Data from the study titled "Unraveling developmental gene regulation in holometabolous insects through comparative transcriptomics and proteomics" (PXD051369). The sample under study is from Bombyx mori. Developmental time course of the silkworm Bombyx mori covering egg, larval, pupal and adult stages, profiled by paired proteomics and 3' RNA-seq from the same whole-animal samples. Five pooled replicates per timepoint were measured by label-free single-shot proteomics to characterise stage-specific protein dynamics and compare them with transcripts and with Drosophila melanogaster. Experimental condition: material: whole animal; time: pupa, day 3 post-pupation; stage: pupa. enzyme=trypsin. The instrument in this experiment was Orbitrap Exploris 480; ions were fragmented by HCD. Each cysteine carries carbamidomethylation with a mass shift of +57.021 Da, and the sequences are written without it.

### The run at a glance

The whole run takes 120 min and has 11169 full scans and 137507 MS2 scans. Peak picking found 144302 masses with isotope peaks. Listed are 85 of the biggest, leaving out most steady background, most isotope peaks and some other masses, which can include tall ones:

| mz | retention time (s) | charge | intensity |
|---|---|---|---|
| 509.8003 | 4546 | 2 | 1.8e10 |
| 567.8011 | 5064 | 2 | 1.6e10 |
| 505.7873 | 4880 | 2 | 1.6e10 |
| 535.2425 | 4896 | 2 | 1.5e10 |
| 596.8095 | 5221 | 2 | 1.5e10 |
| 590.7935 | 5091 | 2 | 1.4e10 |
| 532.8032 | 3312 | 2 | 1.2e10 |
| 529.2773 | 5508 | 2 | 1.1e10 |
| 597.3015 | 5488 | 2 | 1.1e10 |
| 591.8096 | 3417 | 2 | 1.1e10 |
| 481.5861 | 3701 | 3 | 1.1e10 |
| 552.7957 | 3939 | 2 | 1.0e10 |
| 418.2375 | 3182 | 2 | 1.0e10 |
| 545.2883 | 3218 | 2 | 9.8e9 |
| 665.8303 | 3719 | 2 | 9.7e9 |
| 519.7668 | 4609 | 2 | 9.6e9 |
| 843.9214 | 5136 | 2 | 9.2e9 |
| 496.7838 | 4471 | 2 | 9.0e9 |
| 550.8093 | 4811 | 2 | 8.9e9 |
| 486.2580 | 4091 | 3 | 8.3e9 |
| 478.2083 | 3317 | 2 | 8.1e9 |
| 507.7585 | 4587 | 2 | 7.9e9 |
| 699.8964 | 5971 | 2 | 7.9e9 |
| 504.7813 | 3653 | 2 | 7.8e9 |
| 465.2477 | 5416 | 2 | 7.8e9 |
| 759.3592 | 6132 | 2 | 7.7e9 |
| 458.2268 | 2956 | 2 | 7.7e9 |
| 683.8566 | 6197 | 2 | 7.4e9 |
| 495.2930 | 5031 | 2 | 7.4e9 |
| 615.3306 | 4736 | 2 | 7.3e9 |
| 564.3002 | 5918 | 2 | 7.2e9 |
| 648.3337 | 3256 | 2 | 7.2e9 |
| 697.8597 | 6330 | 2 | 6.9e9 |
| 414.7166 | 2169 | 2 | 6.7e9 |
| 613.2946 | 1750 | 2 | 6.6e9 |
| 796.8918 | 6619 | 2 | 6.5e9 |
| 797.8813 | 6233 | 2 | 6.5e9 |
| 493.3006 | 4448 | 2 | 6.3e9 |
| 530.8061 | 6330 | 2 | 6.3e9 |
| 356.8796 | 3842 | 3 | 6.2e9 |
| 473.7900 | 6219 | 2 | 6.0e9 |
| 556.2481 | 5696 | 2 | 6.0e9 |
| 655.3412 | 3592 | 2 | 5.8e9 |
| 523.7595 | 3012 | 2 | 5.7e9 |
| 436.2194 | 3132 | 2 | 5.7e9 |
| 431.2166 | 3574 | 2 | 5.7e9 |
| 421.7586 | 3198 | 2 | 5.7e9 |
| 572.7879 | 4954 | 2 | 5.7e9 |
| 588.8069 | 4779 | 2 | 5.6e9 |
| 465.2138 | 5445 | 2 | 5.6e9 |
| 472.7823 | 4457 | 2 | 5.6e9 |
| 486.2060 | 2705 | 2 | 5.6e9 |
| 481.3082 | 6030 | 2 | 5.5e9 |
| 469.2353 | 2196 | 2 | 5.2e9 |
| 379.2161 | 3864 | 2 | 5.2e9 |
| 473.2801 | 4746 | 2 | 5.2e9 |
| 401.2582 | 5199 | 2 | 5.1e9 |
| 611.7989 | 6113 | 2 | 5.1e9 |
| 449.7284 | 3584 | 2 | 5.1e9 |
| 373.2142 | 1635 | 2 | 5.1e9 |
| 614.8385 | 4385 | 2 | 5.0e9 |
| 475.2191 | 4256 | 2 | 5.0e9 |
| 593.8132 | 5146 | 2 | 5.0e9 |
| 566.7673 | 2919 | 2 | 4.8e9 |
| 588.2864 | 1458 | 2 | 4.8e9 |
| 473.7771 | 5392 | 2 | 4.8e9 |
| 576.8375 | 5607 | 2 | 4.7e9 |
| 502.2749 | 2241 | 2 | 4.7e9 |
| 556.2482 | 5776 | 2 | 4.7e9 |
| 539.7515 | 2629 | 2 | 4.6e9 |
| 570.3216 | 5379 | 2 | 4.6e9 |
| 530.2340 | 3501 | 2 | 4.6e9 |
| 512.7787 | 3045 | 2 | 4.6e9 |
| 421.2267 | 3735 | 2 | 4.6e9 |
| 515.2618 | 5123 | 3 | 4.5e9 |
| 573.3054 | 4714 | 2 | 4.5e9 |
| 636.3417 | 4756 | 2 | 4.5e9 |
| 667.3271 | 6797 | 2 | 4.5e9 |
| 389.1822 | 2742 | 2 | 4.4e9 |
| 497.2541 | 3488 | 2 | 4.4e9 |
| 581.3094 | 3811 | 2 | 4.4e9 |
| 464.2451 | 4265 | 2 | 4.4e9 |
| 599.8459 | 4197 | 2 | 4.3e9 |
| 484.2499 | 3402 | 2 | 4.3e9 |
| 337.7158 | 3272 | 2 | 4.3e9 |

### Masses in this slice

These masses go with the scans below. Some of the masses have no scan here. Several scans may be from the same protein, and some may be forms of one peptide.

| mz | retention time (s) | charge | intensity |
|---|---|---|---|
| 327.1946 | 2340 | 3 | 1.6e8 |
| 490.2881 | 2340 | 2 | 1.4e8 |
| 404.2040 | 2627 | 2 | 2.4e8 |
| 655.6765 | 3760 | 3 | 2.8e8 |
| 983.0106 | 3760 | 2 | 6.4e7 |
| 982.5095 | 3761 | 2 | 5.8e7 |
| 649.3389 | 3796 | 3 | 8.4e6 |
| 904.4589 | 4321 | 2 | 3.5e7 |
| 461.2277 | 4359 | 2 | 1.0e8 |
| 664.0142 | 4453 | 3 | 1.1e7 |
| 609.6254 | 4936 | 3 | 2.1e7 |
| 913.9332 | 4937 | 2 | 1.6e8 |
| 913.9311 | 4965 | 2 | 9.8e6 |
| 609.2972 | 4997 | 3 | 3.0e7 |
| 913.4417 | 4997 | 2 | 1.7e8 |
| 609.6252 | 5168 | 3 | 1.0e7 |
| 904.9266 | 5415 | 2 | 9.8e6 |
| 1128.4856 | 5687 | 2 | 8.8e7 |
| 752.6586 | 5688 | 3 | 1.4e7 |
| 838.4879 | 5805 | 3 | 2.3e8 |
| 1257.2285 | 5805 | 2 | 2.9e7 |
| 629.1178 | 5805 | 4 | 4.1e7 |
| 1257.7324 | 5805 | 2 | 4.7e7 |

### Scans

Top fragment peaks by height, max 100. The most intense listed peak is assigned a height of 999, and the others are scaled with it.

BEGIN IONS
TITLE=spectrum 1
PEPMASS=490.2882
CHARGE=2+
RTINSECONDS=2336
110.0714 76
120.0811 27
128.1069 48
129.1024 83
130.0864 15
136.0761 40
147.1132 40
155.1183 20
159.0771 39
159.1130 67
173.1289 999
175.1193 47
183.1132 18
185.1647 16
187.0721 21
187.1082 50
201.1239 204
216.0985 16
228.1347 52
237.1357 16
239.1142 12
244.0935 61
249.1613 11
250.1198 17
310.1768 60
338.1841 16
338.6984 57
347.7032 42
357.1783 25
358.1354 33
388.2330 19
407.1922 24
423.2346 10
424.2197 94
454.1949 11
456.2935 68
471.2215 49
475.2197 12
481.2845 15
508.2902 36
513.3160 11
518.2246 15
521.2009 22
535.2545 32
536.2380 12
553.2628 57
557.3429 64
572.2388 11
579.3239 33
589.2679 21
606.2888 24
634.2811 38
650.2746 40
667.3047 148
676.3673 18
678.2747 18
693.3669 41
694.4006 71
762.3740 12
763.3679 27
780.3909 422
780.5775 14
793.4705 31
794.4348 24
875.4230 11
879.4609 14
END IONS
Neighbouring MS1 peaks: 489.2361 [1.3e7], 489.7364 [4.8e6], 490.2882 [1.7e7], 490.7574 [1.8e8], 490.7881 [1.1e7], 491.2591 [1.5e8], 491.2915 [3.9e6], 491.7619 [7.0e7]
Sequence: SVVHTPLAR
Certainty: almost certain, 98%
Fragment assignments: 110.0714 = imm. H, 159.1130 = a2, 175.1193 = y1, 187.1082 = b2, 338.6984 = y6-H2O²⁺, 347.7032 = y6²⁺, 388.2330 = y7-H2O²⁺, 423.2346 = b4, 456.2935 = y4, 481.2845 = precursor-H2O²⁺, 557.3429 = y5, 694.4006 = y6, 793.4705 = y7

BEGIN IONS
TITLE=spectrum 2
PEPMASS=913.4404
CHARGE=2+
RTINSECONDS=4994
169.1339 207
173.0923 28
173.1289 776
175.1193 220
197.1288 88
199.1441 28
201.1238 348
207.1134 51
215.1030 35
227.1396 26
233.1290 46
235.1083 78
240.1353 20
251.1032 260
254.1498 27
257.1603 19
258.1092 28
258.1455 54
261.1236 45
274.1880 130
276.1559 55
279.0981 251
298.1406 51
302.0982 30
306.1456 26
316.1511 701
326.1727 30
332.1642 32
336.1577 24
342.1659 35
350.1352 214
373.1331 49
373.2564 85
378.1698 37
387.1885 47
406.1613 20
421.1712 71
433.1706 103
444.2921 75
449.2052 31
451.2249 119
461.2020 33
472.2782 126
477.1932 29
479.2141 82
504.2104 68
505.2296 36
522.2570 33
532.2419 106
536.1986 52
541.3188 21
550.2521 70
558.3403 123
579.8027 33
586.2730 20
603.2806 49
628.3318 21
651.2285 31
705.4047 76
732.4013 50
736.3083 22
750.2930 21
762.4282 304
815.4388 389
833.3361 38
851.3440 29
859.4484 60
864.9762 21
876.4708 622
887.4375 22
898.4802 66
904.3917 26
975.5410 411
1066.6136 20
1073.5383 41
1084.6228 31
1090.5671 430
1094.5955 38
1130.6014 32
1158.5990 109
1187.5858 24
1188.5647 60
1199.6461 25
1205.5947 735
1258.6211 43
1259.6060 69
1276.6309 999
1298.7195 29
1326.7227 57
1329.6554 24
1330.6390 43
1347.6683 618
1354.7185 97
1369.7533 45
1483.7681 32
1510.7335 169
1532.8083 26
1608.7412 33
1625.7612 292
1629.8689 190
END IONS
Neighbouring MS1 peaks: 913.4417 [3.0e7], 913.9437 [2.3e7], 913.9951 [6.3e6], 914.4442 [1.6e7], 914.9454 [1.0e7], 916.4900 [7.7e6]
Sequence: TVDYAADDVNGFNAVVR
Certainty: almost certain, 99%
Fragment assignments: 173.1289 = a2, 175.1193 = y1, 199.1441 = internal VV, 201.1238 = b2, 207.1134 = internal YA-CO, 215.1030 = internal VD, 235.1083 = internal YA, 251.1032 = internal DY-CO, 257.1603 = y2-NH3, 258.1092 = internal AAD, 274.1880 = y2, 279.0981 = internal DY, 298.1406 = b3-H2O, 302.0982 = internal ADD, 306.1456 = internal YAA, 316.1511 = b3, 350.1352 = internal DYA, 373.1331 = internal AADD, 373.2564 = y3, 378.1698 = internal VDY, 421.1712 = internal DYAA, 444.2921 = y4, 449.2052 = internal VDYA, 461.2020 = b4-H2O, 479.2141 = b4, 522.2570 = a5, 532.2419 = b5-H2O, 550.2521 = b5, 558.3403 = y5, 603.2806 = b6-H2O, 705.4047 = y6, 762.4282 = y7, 833.3361 = b8-H2O, 851.3440 = b8, 859.4484 = y8-NH3, 876.4708 = y8, 975.5410 = y9, 1073.5383 = y10-NH3, 1090.5671 = y10, 1187.5858 = y11-H2O, 1188.5647 = y11-NH3, 1205.5947 = y11, 1258.6211 = y12-H2O, 1259.6060 = y12-NH3, 1276.6309 = y12, 1329.6554 = y13-H2O, 1330.6390 = y13-NH3, 1347.6683 = y13, 1510.7335 = y14, 1608.7412 = y15-NH3, 1625.7612 = y15

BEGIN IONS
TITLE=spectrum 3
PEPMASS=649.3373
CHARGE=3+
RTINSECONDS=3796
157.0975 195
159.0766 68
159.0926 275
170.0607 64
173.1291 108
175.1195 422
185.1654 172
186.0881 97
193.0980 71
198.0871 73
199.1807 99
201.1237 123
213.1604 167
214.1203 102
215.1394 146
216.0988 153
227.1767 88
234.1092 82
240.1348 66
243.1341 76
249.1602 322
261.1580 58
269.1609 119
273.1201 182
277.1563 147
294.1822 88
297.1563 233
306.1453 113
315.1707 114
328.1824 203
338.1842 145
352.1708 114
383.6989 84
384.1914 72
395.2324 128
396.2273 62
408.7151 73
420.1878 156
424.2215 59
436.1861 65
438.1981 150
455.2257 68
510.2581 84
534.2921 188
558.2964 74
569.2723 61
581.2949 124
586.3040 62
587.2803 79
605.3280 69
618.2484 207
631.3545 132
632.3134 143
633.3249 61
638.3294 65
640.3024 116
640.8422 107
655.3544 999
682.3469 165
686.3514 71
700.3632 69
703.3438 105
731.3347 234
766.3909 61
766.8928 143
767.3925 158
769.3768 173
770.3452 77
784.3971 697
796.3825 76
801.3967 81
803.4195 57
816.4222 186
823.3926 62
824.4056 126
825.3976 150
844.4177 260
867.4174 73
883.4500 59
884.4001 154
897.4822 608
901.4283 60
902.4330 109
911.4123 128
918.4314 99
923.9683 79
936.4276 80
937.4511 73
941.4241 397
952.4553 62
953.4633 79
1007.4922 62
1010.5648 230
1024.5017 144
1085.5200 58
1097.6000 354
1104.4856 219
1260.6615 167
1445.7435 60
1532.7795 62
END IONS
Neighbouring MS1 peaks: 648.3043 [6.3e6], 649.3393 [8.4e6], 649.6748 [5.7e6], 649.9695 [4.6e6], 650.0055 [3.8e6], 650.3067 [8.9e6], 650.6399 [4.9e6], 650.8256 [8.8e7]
Sequence: VGGTVSGQYSLIEPD[Dehydrated]GTKR
Certainty: about even, 45%
Alternatives: VGGTVSGQYSLIEPDGT[Dehydrated]KR (about even, 40%)
The peaks do not settle the modification site.
Fragment assignments (top candidate): 157.0975 = b2, 175.1195 = y1, 198.0871 = internal GGT-H2O, 214.1203 = b3, 216.0988 = internal GGT, 273.1201 = internal SGQ, 297.1563 = b4-H2O, 315.1707 = b4, 328.1824 = y6²⁺, 383.6989 = y7-H2O²⁺, 384.1914 = y7-NH3²⁺, 396.2273 = b5-H2O, 436.1861 = internal SGQY, 558.2964 = b7, 638.3294 = y6-NH3, 655.3544 = y6, 686.3514 = b8, 766.3909 = y7-H2O, 766.8928 = y14²⁺, 767.3925 = y14²⁺ M+1, 784.3971 = y7, 816.4222 = y15²⁺, 897.4822 = y8, 918.4314 = b10-H2O, 923.9683 = y18²⁺, 1010.5648 = y9, 1097.6000 = y10, 1260.6615 = y11, 1445.7435 = y13, 1532.7795 = y14

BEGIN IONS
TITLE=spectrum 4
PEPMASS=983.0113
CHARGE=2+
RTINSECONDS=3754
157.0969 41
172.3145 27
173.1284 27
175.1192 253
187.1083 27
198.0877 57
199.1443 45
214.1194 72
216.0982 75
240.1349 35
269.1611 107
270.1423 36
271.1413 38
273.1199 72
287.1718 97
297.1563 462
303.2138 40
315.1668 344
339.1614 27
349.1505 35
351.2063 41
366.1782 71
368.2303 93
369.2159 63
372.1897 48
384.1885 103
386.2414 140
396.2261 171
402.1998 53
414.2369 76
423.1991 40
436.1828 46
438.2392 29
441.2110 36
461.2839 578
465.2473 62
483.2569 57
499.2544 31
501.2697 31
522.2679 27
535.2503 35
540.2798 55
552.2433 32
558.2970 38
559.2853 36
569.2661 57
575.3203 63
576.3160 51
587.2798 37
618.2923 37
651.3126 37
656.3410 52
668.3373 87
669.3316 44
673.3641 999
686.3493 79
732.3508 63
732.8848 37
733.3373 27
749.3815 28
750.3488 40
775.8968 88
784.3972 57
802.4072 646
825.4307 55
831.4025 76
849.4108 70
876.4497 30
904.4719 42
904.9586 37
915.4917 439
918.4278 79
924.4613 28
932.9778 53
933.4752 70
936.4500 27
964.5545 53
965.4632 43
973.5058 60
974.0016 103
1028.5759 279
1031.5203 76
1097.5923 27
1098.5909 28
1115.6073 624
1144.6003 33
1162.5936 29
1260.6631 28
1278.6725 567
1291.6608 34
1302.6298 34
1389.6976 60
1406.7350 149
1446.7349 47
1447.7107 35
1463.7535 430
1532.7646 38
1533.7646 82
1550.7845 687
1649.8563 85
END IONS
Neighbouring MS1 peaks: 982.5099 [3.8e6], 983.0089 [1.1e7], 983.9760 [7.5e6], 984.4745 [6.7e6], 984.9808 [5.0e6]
Sequence: VGGTVSGQYSLIEPDGTKR via the M+1 peak
Certainty: almost certain, 99%
Fragment assignments: 157.0969 = b2, 175.1192 = y1, 187.1083 = internal VS, 198.0877 = internal GGT-H2O, 214.1194 = b3, 216.0982 = internal GGT, 273.1199 = internal SGQ, 287.1718 = a4, 297.1563 = b4-H2O, 303.2138 = y2, 315.1668 = b4, 349.1505 = internal GQY, 372.1897 = internal VSGQ, 386.2414 = a5, 396.2261 = b5-H2O, 402.1998 = internal DGTK, 414.2369 = b5, 436.1828 = internal SGQY, 461.2839 = y4, 483.2569 = b6-H2O, 499.2544 = internal PDGTK, 501.2697 = b6, 540.2798 = b7-H2O, 559.2853 = y5-NH3, 576.3160 = y5, 656.3410 = y6-NH3, 668.3373 = b8-H2O, 673.3641 = y6, 686.3493 = b8, 775.8968 = y14²⁺, 784.3972 = y7-H2O, 802.4072 = y7, 825.4307 = y15²⁺, 831.4025 = b9-H2O, 849.4108 = b9, 904.4719 = y17²⁺, 915.4917 = y8, 918.4278 = b10-H2O, 924.4613 = y18-NH3²⁺, 932.9778 = y18²⁺, 933.4752 = y18²⁺ M+1, 936.4500 = b10, 973.5058 = precursor-H2O²⁺, 974.0016 = precursor-NH3²⁺, 1028.5759 = y9, 1031.5203 = b11-H2O, 1097.5923 = y10-H2O, 1098.5909 = y10-NH3, 1115.6073 = y10, 1144.6003 = b12-H2O, 1260.6631 = y11-H2O, 1278.6725 = y11, 1291.6608 = b13, 1389.6976 = y12-NH3, 1406.7350 = y12, 1446.7349 = y13-NH3, 1463.7535 = y13, 1532.7646 = y14-H2O, 1533.7646 = y14-NH3, 1550.7845 = y14, 1649.8563 = y15

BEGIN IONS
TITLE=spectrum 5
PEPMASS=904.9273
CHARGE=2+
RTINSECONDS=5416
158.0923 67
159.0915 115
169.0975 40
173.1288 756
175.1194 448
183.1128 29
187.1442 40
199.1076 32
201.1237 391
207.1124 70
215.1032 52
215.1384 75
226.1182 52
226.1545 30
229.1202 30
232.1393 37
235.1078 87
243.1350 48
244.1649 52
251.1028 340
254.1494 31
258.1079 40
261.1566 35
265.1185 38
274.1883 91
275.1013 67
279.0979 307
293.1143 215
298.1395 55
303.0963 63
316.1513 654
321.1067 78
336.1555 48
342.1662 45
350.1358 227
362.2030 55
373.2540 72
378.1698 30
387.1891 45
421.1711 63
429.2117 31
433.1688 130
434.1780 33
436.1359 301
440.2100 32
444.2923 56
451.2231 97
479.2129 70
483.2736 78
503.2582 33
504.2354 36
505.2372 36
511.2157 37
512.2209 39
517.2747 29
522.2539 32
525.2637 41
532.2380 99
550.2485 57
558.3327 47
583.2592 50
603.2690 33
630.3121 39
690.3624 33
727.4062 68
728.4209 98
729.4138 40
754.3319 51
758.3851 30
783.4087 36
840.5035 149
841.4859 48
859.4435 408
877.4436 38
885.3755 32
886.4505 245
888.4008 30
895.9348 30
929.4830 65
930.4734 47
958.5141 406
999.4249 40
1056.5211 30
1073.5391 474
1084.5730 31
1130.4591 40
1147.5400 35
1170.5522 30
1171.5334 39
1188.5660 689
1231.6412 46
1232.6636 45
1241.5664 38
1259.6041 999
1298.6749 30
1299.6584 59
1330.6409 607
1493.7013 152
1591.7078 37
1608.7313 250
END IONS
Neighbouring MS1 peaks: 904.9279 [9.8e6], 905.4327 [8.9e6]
Against scan 2, the neutral mass is about 17.03 Da lighter. The peaks in common include that scan's b3, b4, b5, y1, y2, y3, y4 and y5. Shifted by that mass: scan 2's y8 to 859.4435, y9 to 958.5141, y10 to 1073.5391, y11 to 1188.5660, y12 to 1259.6041.
Sequence: TVDYAADDVN[Ammonia-loss]GFNAVVR
Certainty: more likely than not, 70%
Fragment assignments: 158.0923 = y1-NH3, 173.1288 = a2, 175.1194 = y1, 183.1128 = b2-H2O, 201.1237 = b2, 207.1124 = internal YA-CO, 215.1032 = internal VD, 235.1078 = internal YA, 251.1028 = internal DY-CO, 258.1079 = internal AAD, 274.1883 = y2, 279.0979 = internal DY, 298.1395 = b3-H2O, 316.1513 = b3, 350.1358 = internal DYA, 373.2540 = y3, 378.1698 = internal VDY, 421.1711 = internal DYAA, 444.2923 = y4, 451.2231 = a4, 479.2129 = b4, 522.2539 = a5, 532.2380 = b5-H2O, 550.2485 = b5, 558.3327 = y5, 630.3121 = y12²⁺, 859.4435 = y8, 958.5141 = y9, 1056.5211 = y10-NH3, 1073.5391 = y10, 1170.5522 = y11-H2O, 1171.5334 = y11-NH3, 1188.5660 = y11, 1259.6041 = y12, 1330.6409 = y13, 1493.7013 = y14, 1591.7078 = y15-NH3, 1608.7313 = y15

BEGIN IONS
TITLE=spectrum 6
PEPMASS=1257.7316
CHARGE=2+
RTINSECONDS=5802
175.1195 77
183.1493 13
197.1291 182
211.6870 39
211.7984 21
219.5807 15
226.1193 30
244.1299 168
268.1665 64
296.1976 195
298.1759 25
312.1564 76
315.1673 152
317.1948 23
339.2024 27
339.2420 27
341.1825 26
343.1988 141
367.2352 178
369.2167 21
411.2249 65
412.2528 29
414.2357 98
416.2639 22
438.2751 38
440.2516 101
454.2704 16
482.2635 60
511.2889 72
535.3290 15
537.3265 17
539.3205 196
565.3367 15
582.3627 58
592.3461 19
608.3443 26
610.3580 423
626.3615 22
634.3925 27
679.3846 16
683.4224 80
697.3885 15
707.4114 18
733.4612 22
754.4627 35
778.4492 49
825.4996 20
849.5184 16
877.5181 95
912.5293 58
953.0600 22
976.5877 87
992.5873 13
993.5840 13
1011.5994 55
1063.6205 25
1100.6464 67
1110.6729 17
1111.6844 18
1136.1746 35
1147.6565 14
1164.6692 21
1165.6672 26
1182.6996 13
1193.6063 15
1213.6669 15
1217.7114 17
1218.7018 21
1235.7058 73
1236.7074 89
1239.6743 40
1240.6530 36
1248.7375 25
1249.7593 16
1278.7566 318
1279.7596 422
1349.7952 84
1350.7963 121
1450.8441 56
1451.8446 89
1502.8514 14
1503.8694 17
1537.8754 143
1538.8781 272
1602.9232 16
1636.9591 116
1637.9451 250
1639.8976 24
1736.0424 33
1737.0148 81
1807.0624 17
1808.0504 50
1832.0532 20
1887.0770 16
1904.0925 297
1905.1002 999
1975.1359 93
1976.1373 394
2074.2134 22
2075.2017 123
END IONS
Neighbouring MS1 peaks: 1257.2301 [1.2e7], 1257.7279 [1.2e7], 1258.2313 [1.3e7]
Sequence: KDPVVAPAVVSTAPAVVSAAPAVVAAR via the M+1 peak
Certainty: highly likely, 95%
Fragment assignments: 175.1195 = y1, 226.1193 = b2-H2O, 244.1299 = b2, 268.1665 = internal VAP, 296.1976 = internal PVV, 312.1564 = internal DPV, 317.1948 = y3, 339.2024 = internal VAPA, 341.1825 = b3, 367.2352 = internal PVVA, 411.2249 = internal DPVV, 416.2639 = y4, 438.2751 = internal PAVVA, 440.2516 = b4, 454.2704 = internal PAVVS, 535.3290 = internal PVVAPA, 539.3205 = b5, 582.3627 = a6, 592.3461 = b6-H2O, 610.3580 = b6, 683.4224 = y7, 707.4114 = b7, 754.4627 = y8, 778.4492 = b8, 825.4996 = y9, 849.5184 = a9, 877.5181 = b9, 912.5293 = y10, 976.5877 = b10, 993.5840 = y11-H2O, 1011.5994 = y11, 1063.6205 = b11, 1110.6729 = y12, 1111.6844 = y12 M+1, 1164.6692 = b12, 1165.6672 = b12 M+1, 1235.7058 = b13, 1236.7074 = b13 M+1, 1278.7566 = y14, 1279.7596 = y14 M+1, 1349.7952 = y15, 1350.7963 = y15 M+1, 1450.8441 = y16, 1451.8446 = y16 M+1, 1502.8514 = b16, 1537.8754 = y17, 1538.8781 = y17 M+1, 1636.9591 = y18, 1807.0624 = y20, 1808.0504 = y20 M+1, 1887.0770 = y21-NH3, 1904.0925 = y21, 1905.1002 = y21 M+1, 1975.1359 = y22, 1976.1373 = y22 M+1, 2074.2134 = y23, 2075.2017 = y23 M+1

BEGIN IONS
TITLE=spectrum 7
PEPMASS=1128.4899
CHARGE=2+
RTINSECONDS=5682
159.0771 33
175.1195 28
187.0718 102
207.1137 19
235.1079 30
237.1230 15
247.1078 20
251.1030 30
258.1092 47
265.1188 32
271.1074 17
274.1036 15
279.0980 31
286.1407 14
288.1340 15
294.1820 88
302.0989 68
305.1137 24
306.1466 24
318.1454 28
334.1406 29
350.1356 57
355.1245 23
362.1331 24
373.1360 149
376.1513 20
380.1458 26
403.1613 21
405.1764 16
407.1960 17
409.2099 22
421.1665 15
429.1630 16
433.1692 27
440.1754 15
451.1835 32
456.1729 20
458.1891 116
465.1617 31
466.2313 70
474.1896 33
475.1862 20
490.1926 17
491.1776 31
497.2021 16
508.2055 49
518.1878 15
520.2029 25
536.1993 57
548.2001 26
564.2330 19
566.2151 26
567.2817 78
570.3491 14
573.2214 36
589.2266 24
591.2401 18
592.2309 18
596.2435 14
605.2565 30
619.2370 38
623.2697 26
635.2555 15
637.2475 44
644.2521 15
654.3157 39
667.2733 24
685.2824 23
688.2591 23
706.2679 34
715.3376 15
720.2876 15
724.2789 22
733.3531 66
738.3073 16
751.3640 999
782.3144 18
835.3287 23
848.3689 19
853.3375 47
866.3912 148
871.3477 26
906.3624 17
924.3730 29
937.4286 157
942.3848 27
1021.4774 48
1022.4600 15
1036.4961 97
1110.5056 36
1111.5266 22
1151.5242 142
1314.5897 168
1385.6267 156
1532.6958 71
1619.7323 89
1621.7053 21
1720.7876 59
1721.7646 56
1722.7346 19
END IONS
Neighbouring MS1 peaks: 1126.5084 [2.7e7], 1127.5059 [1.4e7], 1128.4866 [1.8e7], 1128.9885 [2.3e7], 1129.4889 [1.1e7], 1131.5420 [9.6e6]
Sequence: ADADYTSFAYDVADPSTGDFK
Certainty: almost certain, 99%
Fragment assignments: 159.0771 = a2, 187.0718 = b2, 207.1137 = internal SF-CO, 235.1079 = internal SF, 237.1230 = internal YT-CO, 247.1078 = internal YT-H2O, 251.1030 = internal DY-CO, 258.1092 = b3, 265.1188 = internal YT, 274.1036 = internal TGD, 279.0980 = internal DY, 286.1407 = internal DVA, 288.1340 = internal SFA-H2O, 294.1820 = y2, 302.0989 = internal DAD, 306.1466 = internal SFA, 350.1356 = internal ADY, 355.1245 = b4-H2O, 362.1331 = internal DYT-H2O, 373.1360 = b4, 380.1458 = internal DYT, 407.1960 = internal TSFA, 409.2099 = y3, 451.1835 = internal ADYT, 458.1891 = internal PSTGD, 465.1617 = internal DADY, 466.2313 = y4, 497.2021 = internal FAYD, 508.2055 = a5, 518.1878 = b5-H2O, 536.1993 = b5, 567.2817 = y5, 605.2565 = internal PSTGDF, 619.2370 = b6-H2O, 637.2475 = b6, 654.3157 = y6, 706.2679 = b7-H2O, 724.2789 = b7, 733.3531 = y7-H2O, 751.3640 = y7, 853.3375 = b8-H2O, 866.3912 = y8, 871.3477 = b8, 924.3730 = b9-H2O, 937.4286 = y9, 942.3848 = b9, 1036.4961 = y10, 1151.5242 = y11, 1314.5897 = y12, 1385.6267 = y13, 1532.6958 = y14, 1619.7323 = y15, 1720.7876 = y16

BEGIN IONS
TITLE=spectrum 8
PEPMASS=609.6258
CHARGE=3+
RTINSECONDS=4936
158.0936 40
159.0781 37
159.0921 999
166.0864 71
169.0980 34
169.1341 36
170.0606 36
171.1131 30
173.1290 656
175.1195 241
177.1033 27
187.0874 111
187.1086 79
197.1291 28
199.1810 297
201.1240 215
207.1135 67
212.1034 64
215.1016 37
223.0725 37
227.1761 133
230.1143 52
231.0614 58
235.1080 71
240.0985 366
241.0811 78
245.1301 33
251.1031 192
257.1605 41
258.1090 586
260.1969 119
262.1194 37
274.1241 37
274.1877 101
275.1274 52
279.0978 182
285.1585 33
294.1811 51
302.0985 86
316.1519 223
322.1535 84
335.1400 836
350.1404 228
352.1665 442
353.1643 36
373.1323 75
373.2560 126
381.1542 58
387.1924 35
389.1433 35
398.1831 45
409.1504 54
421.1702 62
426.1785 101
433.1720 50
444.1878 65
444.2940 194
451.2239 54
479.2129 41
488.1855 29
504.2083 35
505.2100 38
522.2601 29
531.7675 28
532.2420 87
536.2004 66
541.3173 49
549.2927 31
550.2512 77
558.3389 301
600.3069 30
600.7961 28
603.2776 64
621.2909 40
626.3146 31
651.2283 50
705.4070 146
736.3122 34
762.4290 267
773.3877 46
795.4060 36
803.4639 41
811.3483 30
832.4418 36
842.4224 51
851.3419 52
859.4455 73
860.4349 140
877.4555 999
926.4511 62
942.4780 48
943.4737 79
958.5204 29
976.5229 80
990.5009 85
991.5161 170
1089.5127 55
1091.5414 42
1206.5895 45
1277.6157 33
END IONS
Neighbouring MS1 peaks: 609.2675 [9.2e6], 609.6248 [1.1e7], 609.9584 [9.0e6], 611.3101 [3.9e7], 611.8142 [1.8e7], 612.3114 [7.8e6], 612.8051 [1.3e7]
Against scan 2, this peptide measures about 0.99 Da heavier. The peaks in common include that scan's b8, y1, y2, y3, y4, y5, y6 and y7. Moved by the same mass: that scan's y8 to 877.4555, y9 to 976.5229, y10 to 1091.5414, y11 to 1206.5895, y12 to 1277.6157.
Sequence: TVDYAADDVN[Deamidated]GFNAVVR
Certainty: almost certain, 99%
Fragment assignments: 158.0936 = y1-NH3, 173.1290 = a2, 175.1195 = y1, 201.1240 = b2, 257.1605 = y2-NH3, 258.1090 = internal AAD, 274.1877 = y2, 285.1585 = internal NAV, 302.0985 = internal ADD, 316.1519 = b3, 373.2560 = y3, 421.1702 = internal DYAA, 444.2940 = y4, 479.2129 = b4, 522.2601 = a5, 532.2420 = b5-H2O, 541.3173 = y5-NH3, 550.2512 = b5, 558.3389 = y5, 603.2776 = b6-H2O, 621.2909 = b6, 705.4070 = y6, 736.3122 = b7, 762.4290 = y7, 851.3419 = b8, 860.4349 = y8-NH3, 877.4555 = y8, 976.5229 = y9, 1091.5414 = y10, 1206.5895 = y11, 1277.6157 = y12

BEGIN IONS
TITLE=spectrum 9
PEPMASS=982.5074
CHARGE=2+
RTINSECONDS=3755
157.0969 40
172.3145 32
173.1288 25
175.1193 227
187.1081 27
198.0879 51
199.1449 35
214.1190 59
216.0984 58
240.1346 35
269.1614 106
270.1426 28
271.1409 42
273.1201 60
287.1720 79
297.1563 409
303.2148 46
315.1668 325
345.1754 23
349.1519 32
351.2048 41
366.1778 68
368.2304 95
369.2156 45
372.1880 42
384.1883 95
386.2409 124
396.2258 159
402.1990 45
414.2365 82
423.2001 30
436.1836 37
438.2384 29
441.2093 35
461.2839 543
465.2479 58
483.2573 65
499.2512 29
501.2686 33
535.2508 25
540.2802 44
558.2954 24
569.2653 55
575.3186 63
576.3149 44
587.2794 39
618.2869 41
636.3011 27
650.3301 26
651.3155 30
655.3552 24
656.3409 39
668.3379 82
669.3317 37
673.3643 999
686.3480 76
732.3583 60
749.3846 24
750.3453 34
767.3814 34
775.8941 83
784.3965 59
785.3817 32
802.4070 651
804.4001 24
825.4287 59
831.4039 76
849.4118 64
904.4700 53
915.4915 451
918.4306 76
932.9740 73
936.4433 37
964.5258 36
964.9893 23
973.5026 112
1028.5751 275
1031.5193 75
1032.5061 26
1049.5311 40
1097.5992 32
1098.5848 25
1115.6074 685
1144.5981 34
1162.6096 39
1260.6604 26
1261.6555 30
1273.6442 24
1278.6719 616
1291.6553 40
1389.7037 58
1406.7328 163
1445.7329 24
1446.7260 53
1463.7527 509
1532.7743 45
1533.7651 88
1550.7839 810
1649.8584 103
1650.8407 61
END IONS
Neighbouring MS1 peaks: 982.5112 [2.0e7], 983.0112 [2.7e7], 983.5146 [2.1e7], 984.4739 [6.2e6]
Sequence: VGGTVSGQYSLIEPDGTKR
Certainty: almost certain, 99%
Fragment assignments: 157.0969 = b2, 175.1193 = y1, 187.1081 = internal VS, 198.0879 = internal GGT-H2O, 214.1190 = b3, 216.0984 = internal GGT, 273.1201 = internal SGQ, 287.1720 = a4, 297.1563 = b4-H2O, 303.2148 = y2, 315.1668 = b4, 345.1754 = internal GTVS, 349.1519 = internal GQY, 372.1880 = internal VSGQ, 386.2409 = a5, 396.2258 = b5-H2O, 402.1990 = internal DGTK, 414.2365 = b5, 436.1836 = internal SGQY, 461.2839 = y4, 483.2573 = b6-H2O, 499.2512 = internal PDGTK, 501.2686 = b6, 540.2802 = b7-H2O, 576.3149 = y5, 655.3552 = y6-H2O, 656.3409 = y6-NH3, 668.3379 = b8-H2O, 673.3643 = y6, 686.3480 = b8, 767.3814 = y14-NH3²⁺, 775.8941 = y14²⁺, 784.3965 = y7-H2O, 785.3817 = y7-NH3, 802.4070 = y7, 825.4287 = y15²⁺, 831.4039 = b9-H2O, 849.4118 = b9, 904.4700 = y17²⁺, 915.4915 = y8, 918.4306 = b10-H2O, 932.9740 = y18²⁺, 936.4433 = b10, 973.5026 = precursor-H2O²⁺, 1028.5751 = y9, 1031.5193 = b11-H2O, 1032.5061 = b11-NH3, 1049.5311 = b11, 1097.5992 = y10-H2O, 1098.5848 = y10-NH3, 1115.6074 = y10, 1144.5981 = b12-H2O, 1162.6096 = b12, 1260.6604 = y11-H2O, 1261.6555 = y11-NH3, 1273.6442 = b13-H2O, 1278.6719 = y11, 1291.6553 = b13, 1389.7037 = y12-NH3, 1406.7328 = y12, 1445.7329 = y13-H2O, 1446.7260 = y13-NH3, 1463.7527 = y13, 1532.7743 = y14-H2O, 1533.7651 = y14-NH3, 1550.7839 = y14, 1649.8584 = y15

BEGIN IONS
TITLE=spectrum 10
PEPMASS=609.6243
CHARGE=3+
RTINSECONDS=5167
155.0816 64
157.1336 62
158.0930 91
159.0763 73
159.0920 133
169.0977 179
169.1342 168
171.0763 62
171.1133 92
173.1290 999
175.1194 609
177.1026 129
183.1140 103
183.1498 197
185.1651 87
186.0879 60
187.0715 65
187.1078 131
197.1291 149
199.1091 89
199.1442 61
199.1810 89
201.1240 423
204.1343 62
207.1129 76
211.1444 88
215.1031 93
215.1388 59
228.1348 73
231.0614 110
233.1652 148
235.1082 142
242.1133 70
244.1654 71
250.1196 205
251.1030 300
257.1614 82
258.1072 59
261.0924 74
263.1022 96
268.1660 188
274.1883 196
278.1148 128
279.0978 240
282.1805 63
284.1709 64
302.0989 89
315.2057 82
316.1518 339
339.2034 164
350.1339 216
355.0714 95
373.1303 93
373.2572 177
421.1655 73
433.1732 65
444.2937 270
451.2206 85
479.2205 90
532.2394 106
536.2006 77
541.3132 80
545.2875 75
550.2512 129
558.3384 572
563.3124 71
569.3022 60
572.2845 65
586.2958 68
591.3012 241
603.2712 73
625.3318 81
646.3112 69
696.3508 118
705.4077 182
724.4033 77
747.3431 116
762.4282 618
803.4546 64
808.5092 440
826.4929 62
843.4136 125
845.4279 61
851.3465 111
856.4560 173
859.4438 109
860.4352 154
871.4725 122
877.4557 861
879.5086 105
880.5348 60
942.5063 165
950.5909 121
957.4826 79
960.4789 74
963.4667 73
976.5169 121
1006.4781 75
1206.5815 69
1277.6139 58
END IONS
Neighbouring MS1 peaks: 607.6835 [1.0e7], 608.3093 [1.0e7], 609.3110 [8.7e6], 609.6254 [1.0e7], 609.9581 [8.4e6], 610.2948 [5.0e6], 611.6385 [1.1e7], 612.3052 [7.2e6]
Same precursor as scan 8, but 4 min later. Recurring here: that scan's y4, y5, y6, y7, y8, y9, y11 and y12.
Sequence: TVDYAADDVN[Deamidated]GFNAVVR
Certainty: almost certain, 99%
Fragment assignments: 158.0930 = y1-NH3, 159.0763 = internal AD-CO, 171.1133 = internal AV, 173.1290 = a2, 175.1194 = y1, 183.1140 = b2-H2O, 186.0879 = internal NA, 187.0715 = internal AD, 187.1078 = internal VD-CO, 199.1442 = internal VV, 201.1240 = b2, 207.1129 = internal YA-CO, 215.1031 = internal VD, 231.0614 = internal DD, 235.1082 = internal YA, 251.1030 = internal DY-CO, 257.1614 = y2-NH3, 258.1072 = internal AAD, 274.1883 = y2, 279.0978 = internal DY, 302.0989 = internal ADD, 316.1518 = b3, 350.1339 = internal DYA, 373.2572 = y3, 444.2937 = y4, 451.2206 = a4, 479.2205 = b4, 532.2394 = b5-H2O, 541.3132 = y5-NH3, 550.2512 = b5, 558.3384 = y5, 705.4077 = y6, 762.4282 = y7, 851.3465 = b8, 860.4352 = y8-NH3, 877.4557 = y8, 976.5169 = y9, 1206.5815 = y11, 1277.6139 = y12

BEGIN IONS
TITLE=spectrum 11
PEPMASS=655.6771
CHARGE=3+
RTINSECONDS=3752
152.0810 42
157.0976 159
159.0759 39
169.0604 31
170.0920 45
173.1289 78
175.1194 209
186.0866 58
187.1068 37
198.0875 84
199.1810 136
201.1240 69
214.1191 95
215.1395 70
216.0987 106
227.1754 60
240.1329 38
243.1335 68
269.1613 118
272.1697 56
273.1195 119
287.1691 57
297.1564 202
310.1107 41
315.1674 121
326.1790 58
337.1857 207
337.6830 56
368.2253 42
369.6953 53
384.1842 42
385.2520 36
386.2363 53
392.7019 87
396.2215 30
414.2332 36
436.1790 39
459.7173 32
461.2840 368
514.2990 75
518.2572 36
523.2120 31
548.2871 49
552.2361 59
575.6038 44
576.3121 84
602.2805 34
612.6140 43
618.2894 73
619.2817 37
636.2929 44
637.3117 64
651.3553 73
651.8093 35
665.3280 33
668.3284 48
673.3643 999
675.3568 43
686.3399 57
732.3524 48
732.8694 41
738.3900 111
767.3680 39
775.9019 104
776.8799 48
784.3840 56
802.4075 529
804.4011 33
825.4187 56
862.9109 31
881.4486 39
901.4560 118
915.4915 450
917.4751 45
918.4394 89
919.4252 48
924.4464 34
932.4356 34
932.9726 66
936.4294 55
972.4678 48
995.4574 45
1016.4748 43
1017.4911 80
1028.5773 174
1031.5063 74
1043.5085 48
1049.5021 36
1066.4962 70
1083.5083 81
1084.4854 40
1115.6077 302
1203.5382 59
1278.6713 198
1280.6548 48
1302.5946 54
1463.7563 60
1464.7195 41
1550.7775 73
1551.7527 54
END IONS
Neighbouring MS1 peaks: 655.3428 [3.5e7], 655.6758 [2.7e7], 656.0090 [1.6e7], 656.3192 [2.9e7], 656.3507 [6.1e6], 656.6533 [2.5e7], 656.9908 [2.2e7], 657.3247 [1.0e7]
Sequence: VGGTVSGQYSLIEPDGTKR via the M+1 peak
Certainty: almost certain, 99%
Fragment assignments: 157.0976 = b2, 159.0759 = internal GT, 173.1289 = internal TV-CO, 175.1194 = y1, 186.0866 = internal GQ, 187.1068 = internal VS, 198.0875 = internal GGT-H2O, 199.1810 = internal LI-CO, 201.1240 = internal TV, 214.1191 = b3, 215.1395 = internal IE-CO, 216.0987 = internal GGT, 227.1754 = internal LI, 243.1335 = internal IE, 273.1195 = internal SGQ, 297.1564 = b4-H2O, 315.1674 = b4, 337.1857 = y6²⁺, 392.7019 = y7-H2O²⁺, 396.2215 = b5-H2O, 414.2332 = b5, 461.2840 = y4, 576.3121 = y5, 673.3643 = y6, 775.9019 = y14²⁺, 802.4075 = y7, 915.4915 = y8, 918.4394 = b10-H2O, 919.4252 = b10-NH3, 932.9726 = y18²⁺, 1028.5773 = y9, 1115.6077 = y10, 1278.6713 = y11, 1463.7563 = y13, 1550.7775 = y14

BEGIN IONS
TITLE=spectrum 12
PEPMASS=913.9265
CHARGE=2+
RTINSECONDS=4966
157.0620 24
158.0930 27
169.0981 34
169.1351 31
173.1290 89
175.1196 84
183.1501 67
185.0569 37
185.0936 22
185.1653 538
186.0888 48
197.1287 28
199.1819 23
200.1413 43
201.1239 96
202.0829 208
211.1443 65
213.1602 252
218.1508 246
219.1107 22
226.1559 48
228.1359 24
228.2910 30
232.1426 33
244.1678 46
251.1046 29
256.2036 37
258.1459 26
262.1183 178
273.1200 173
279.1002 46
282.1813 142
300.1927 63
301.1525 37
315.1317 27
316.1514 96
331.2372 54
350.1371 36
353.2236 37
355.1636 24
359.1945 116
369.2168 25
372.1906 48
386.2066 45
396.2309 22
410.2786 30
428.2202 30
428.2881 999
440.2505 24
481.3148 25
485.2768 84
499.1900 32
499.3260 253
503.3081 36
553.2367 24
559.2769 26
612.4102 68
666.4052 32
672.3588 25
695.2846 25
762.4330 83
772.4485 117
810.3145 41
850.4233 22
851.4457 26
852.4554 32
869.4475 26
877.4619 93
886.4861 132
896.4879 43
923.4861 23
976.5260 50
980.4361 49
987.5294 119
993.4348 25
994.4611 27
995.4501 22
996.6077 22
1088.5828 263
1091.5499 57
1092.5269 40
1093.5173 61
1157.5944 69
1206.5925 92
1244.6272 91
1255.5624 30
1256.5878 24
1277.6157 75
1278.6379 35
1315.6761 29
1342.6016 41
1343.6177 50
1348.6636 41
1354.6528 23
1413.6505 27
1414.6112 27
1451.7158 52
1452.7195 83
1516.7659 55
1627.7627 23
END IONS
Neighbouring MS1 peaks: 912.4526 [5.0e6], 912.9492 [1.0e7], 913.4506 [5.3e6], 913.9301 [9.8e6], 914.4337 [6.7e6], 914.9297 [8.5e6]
The same neutral mass as scan 10, in a different charge state, but 3 min earlier. Shared peaks include that scan's b2, b3, y1, y7, y8, y9, y11 and y12.
Sequence: TVDYAADDVN[Deamidated]GFNAVVR
Certainty: highly likely, 90%
Fragment assignments: 158.0930 = y1-NH3, 173.1290 = a2, 175.1196 = y1, 201.1239 = b2, 316.1514 = b3, 762.4330 = y7, 877.4619 = y8, 976.5260 = y9, 1091.5499 = y10, 1206.5925 = y11, 1277.6157 = y12, 1348.6636 = y13

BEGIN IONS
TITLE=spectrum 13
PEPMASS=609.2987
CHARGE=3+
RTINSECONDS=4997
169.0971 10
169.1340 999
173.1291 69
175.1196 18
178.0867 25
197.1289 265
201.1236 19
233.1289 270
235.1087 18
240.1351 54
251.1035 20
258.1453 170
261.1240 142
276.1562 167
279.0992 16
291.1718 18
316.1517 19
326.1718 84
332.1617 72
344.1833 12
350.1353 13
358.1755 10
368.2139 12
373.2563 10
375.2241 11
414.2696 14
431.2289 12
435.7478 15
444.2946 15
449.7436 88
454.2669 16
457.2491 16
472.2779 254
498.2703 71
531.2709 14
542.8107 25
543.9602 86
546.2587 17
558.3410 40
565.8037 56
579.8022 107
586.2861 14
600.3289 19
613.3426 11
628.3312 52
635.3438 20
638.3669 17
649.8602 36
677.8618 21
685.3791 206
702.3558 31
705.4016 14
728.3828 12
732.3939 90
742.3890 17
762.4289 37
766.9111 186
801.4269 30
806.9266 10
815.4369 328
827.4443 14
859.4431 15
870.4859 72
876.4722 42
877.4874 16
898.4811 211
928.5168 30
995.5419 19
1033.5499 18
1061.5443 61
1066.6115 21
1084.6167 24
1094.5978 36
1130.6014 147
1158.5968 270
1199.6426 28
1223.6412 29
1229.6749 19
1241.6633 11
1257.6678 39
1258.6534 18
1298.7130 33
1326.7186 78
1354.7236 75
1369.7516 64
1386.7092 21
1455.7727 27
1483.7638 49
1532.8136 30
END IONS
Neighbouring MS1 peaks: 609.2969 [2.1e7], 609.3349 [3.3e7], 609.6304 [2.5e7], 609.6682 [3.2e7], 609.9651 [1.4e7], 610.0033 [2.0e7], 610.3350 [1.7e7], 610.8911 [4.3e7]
Same neutral mass as scan 2, in a different charge state and at about the same time. The peaks in common include scan 2's b3, y1, y3, y4, y5, y6, y7 and y8.
Sequence: TVDYAADDVNGFNAVVR
Certainty: highly likely, 90%
Fragment assignments: 173.1291 = a2, 175.1196 = y1, 201.1236 = b2, 316.1517 = b3, 373.2563 = y3, 444.2946 = y4, 558.3410 = y5, 705.4016 = y6, 762.4289 = y7, 859.4431 = y8-NH3, 876.4722 = y8

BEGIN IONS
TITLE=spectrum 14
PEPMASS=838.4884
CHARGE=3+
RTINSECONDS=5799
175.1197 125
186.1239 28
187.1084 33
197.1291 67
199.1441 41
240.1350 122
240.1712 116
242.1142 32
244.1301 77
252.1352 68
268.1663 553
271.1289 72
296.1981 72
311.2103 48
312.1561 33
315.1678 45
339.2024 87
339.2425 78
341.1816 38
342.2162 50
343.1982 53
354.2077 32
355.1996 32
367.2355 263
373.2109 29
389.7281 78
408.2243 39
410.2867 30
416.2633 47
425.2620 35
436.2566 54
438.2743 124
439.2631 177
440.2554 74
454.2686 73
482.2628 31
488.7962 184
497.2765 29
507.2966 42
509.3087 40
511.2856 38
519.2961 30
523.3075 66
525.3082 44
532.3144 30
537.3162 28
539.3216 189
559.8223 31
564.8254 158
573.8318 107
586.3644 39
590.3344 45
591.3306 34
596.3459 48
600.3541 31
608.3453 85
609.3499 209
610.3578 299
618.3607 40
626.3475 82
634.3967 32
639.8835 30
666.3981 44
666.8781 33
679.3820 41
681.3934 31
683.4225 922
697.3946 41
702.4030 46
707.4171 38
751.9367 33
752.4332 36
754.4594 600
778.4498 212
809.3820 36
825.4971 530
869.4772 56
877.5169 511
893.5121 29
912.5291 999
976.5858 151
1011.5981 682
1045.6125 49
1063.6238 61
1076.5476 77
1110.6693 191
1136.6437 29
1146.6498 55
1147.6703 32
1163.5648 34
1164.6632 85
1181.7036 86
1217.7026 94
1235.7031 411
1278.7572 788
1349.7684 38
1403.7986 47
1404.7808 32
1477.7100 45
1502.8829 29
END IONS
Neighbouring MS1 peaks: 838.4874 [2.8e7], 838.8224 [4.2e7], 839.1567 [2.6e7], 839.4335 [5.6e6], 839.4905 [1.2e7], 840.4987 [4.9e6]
Sequence: KDPVVAPAVVSTAPAVVSAAPAVVAAR
Certainty: almost certain, 99%
Fragment assignments: 175.1197 = y1, 187.1084 = internal VS, 197.1291 = internal PV, 199.1441 = internal VV, 240.1350 = internal APA, 244.1301 = b2, 268.1663 = internal VAP, 296.1981 = internal PVV, 312.1561 = internal DPV, 339.2024 = internal VAPA, 341.1816 = b3, 342.2162 = y7²⁺, 354.2077 = b7²⁺, 367.2355 = internal PVVA, 389.7281 = b8²⁺, 416.2633 = y4, 438.2743 = internal PAVVA, 439.2631 = b9²⁺, 440.2554 = b4, 454.2686 = internal PAVVS, 488.7962 = b10²⁺, 509.3087 = internal PAVVAA, 523.3075 = b11-H2O²⁺, 525.3082 = internal PAVVSA, 532.3144 = b11²⁺, 539.3216 = b5, 573.8318 = b12-H2O²⁺, 586.3644 = y6, 609.3499 = b13-H2O²⁺, 610.3578 = b6, 618.3607 = b13²⁺, 639.8835 = y14²⁺, 666.3981 = y7-NH3, 666.8781 = b14²⁺, 683.4225 = y7, 702.4030 = b15²⁺, 707.4171 = b7, 751.9367 = b16²⁺, 752.4332 = b16²⁺ M+1, 754.4594 = y8, 778.4498 = b8, 825.4971 = y9, 877.5169 = b9, 912.5291 = y10, 976.5858 = b10, 1011.5981 = y11, 1045.6125 = b11-H2O, 1063.6238 = b11, 1110.6693 = y12, 1146.6498 = b12-H2O, 1164.6632 = b12, 1181.7036 = y13, 1217.7026 = b13-H2O, 1235.7031 = b13, 1278.7572 = y14, 1403.7986 = b15

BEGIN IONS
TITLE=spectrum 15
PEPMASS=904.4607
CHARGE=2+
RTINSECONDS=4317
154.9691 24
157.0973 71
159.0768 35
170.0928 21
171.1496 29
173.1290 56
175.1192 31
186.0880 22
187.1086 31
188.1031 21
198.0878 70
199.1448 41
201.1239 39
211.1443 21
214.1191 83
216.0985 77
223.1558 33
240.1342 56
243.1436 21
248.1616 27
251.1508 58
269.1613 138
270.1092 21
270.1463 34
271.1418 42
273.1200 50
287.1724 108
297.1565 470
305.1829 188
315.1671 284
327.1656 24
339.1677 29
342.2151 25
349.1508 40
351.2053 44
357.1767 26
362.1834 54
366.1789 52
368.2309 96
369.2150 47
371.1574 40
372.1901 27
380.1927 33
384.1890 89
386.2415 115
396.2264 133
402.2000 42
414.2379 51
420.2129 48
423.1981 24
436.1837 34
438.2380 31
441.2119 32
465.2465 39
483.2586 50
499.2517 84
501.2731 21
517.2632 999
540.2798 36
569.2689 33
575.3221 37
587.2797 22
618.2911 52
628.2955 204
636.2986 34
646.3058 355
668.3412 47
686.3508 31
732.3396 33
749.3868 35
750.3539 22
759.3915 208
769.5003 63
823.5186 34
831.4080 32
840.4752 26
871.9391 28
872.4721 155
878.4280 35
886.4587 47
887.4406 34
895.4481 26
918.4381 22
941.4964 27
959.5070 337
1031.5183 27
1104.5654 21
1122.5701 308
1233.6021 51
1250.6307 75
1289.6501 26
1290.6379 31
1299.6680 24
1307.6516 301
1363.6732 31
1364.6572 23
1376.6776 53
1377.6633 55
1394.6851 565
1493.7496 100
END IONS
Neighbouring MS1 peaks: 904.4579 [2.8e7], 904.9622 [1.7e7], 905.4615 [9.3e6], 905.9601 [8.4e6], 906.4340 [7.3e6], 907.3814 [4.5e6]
Relative to scan 9, this peptide measures about 156.09 Da lighter. Recurring here: that scan's b2, b3, b4, b5, b6 and b8. Shifted by that mass: that scan's y4 to 305.1829 (y3 here), y5 to 420.2129 (y4 here), y6 to 517.2632 (y5 here), y7 to 646.3058 (y6 here), y8 to 759.3915 (y7 here).
Sequence: VGGTVSGQYSLIEPDGTK
Certainty: almost certain, 99%
Fragment assignments: 157.0973 = b2, 159.0768 = internal GT, 173.1290 = internal TV-CO, 186.0880 = internal GQ, 187.1086 = internal VS, 198.0878 = internal GGT-H2O, 201.1239 = internal TV, 214.1191 = b3, 216.0985 = internal GGT, 248.1616 = y2, 270.1092 = internal PDG, 273.1200 = internal SGQ, 287.1724 = y3-H2O, 297.1565 = b4-H2O, 305.1829 = y3, 315.1671 = b4, 349.1508 = internal GQY, 371.1574 = internal PDGT, 372.1901 = internal VSGQ, 386.2415 = a5, 396.2264 = b5-H2O, 402.2000 = y4-H2O, 414.2379 = b5, 420.2129 = y4, 436.1837 = internal SGQY, 483.2586 = b6-H2O, 499.2517 = y5-H2O, 501.2731 = b6, 517.2632 = y5, 540.2798 = b7-H2O, 628.2955 = y6-H2O, 646.3058 = y6, 668.3412 = b8-H2O, 686.3508 = b8, 759.3915 = y7, 831.4080 = b9-H2O, 872.4721 = y8, 895.4481 = precursor-H2O²⁺, 918.4381 = b10-H2O, 941.4964 = y9-H2O, 959.5070 = y9, 1031.5183 = b11-H2O, 1104.5654 = y10-H2O, 1122.5701 = y10, 1233.6021 = y11-NH3, 1250.6307 = y11, 1289.6501 = y12-H2O, 1307.6516 = y12, 1376.6776 = y13-H2O, 1377.6633 = y13-NH3, 1394.6851 = y13, 1493.7496 = y14

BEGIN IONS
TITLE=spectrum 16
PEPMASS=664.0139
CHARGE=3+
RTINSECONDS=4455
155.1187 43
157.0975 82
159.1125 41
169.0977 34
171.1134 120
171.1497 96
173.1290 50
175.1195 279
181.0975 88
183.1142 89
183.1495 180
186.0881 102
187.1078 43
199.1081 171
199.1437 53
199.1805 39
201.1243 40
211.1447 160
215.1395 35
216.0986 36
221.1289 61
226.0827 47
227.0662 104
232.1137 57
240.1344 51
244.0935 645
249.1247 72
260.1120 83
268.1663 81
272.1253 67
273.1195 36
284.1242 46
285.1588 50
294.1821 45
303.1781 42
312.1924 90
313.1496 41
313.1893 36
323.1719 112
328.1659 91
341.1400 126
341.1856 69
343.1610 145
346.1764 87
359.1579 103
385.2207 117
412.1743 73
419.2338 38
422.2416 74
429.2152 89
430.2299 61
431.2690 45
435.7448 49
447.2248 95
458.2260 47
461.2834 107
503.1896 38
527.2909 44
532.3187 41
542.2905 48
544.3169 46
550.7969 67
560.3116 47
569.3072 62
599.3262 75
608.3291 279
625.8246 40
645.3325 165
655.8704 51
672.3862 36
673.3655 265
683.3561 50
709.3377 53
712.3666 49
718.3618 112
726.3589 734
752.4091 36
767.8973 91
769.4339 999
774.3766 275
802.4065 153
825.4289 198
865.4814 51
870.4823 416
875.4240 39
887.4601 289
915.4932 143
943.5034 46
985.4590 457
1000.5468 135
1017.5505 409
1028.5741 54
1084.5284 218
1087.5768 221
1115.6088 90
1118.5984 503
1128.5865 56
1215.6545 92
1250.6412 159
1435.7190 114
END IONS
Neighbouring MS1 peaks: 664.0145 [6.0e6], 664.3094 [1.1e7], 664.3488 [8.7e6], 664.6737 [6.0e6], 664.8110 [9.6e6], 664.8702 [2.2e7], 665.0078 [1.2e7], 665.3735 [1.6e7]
Sequence: [Delta:H(2)C(2)]-VGGTVSGQYSLIEPDGTKR
Certainty: less likely, 35%
Fragment assignments: 155.1187 = a2, 175.1195 = y1, 183.1142 = b2, 240.1344 = b3, 313.1893 = a4, 323.1719 = b4-H2O, 341.1856 = b4, 422.2416 = b5-H2O, 461.2834 = y4, 527.2909 = b6, 673.3655 = y6, 712.3666 = b8, 802.4065 = y7, 825.4289 = y15²⁺, 875.4240 = b9, 915.4932 = y8, 1028.5741 = y9, 1115.6088 = y10

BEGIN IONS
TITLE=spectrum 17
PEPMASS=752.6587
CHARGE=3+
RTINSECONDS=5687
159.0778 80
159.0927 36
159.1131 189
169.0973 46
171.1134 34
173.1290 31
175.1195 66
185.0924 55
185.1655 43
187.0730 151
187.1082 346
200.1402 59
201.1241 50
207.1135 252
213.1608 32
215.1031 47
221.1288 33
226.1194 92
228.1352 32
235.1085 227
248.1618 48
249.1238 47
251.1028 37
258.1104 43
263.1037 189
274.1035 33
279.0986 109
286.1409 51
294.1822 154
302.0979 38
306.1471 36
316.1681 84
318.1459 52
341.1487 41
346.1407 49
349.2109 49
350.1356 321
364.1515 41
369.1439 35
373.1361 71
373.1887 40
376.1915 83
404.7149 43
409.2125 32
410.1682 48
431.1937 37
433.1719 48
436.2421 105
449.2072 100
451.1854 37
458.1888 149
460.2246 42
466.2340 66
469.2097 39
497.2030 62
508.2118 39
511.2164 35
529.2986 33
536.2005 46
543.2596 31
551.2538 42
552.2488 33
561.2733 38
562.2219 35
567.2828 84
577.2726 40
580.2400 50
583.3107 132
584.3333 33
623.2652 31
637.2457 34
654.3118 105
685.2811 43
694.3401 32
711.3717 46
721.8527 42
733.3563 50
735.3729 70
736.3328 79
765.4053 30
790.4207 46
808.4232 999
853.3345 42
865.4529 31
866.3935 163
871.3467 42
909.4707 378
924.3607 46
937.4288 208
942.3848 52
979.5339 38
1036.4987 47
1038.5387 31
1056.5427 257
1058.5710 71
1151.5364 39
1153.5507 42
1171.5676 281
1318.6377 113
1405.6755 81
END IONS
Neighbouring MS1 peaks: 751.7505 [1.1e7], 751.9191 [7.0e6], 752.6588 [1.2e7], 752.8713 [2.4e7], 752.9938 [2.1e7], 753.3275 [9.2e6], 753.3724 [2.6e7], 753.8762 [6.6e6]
Same neutral mass as scan 7, at another charge and at about the same time. Shared peaks include that scan's y3, y4, y5, y6, y8, y9, y10 and y11.
Sequence: ADADYTSFAYDVADPSTGDFK
Certainty: almost certain, 99%
Fragment assignments: 159.0778 = a2, 187.0730 = b2, 258.1104 = b3, 274.1035 = internal TGD, 286.1409 = internal DVA, 294.1822 = y2, 302.0979 = internal DAD, 306.1471 = internal SFA, 350.1356 = internal ADY, 373.1361 = b4, 376.1915 = y7²⁺, 409.2125 = y3, 449.2072 = y4-NH3, 451.1854 = internal ADYT, 458.1888 = internal PSTGD, 466.2340 = y4, 469.2097 = y9²⁺, 497.2030 = internal FAYD, 536.2005 = b5, 567.2828 = y5, 637.2457 = b6, 654.3118 = y6, 733.3563 = y7-H2O, 853.3345 = b8-H2O, 866.3935 = y8, 871.3467 = b8, 924.3607 = b9-H2O, 937.4288 = y9, 942.3848 = b9, 1036.4987 = y10, 1151.5364 = y11
Likely interfering peptide: VSFDFTPQFSTTK (2+), giving 187.1082 = b2, 248.1618 = y2, 349.2109 = y3, 436.2421 = y4, 583.3107 = y5, 711.3717 = y6, 808.4232 = y7, 909.4707 = y8, 1056.5427 = y9, 1171.5676 = y10, 1318.6377 = y11, 1405.6755 = y12

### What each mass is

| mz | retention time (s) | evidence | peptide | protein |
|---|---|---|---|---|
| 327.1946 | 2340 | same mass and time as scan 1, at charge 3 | SVVHTPLAR | BmorCPR59 |
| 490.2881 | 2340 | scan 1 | SVVHTPLAR | BmorCPR59 |
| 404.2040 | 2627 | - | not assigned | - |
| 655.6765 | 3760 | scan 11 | VGGTVSGQYSLIEPDGTKR via the M+1 peak | BmorCPR59 |
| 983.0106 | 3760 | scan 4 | VGGTVSGQYSLIEPDGTKR via the M+1 peak | BmorCPR59 |
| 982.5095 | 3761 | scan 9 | VGGTVSGQYSLIEPDGTKR | BmorCPR59 |
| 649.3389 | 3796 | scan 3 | VGGTVSGQYSLIEPD[Dehydrated]GTKR (site uncertain) | BmorCPR59 |
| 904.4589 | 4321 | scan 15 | VGGTVSGQYSLIEPDGTK | BmorCPR59 |
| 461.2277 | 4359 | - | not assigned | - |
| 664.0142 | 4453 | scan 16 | [Delta:H(2)C(2)]-VGGTVSGQYSLIEPDGTKR (only a guess) | BmorCPR59, if the peptide is right |
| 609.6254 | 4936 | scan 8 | TVDYAADDVN[Deamidated]GFNAVVR | BmorCPR59 |
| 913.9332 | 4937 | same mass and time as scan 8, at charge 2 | TVDYAADDVN[Deamidated]GFNAVVR | BmorCPR59 |
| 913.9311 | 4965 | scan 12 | TVDYAADDVN[Deamidated]GFNAVVR | BmorCPR59 |
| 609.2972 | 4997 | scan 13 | TVDYAADDVNGFNAVVR | BmorCPR59 |
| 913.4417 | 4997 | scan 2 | TVDYAADDVNGFNAVVR | BmorCPR59 |
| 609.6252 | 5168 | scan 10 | TVDYAADDVN[Deamidated]GFNAVVR | BmorCPR59 |
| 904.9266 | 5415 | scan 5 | TVDYAADDVN[Ammonia-loss]GFNAVVR (uncertain) | BmorCPR59, if the peptide is right |
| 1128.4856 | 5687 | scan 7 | ADADYTSFAYDVADPSTGDFK | BmorCPR59 |
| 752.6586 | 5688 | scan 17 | ADADYTSFAYDVADPSTGDFK | BmorCPR59 |
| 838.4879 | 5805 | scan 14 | KDPVVAPAVVSTAPAVVSAAPAVVAAR | BmorCPR59 |
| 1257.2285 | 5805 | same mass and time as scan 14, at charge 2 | KDPVVAPAVVSTAPAVVSAAPAVVAAR | BmorCPR59 |
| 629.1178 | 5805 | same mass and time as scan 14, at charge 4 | KDPVVAPAVVSTAPAVVSAAPAVVAAR | BmorCPR59 |
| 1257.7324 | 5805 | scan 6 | KDPVVAPAVVSTAPAVVSAAPAVVAAR via the M+1 peak | BmorCPR59 |

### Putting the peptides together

- Scans 1, 2, 3, 4, 6, 7, 8, 9, 10, 11, 12, 13, 14, 15 and 17: 6 peptides of Putative cuticle protein (BmorCPR59, C0H6Q1). These scans cover residues 19-48 and 55-117 of its 203 residues. Scans 5 and 16 may belong here too.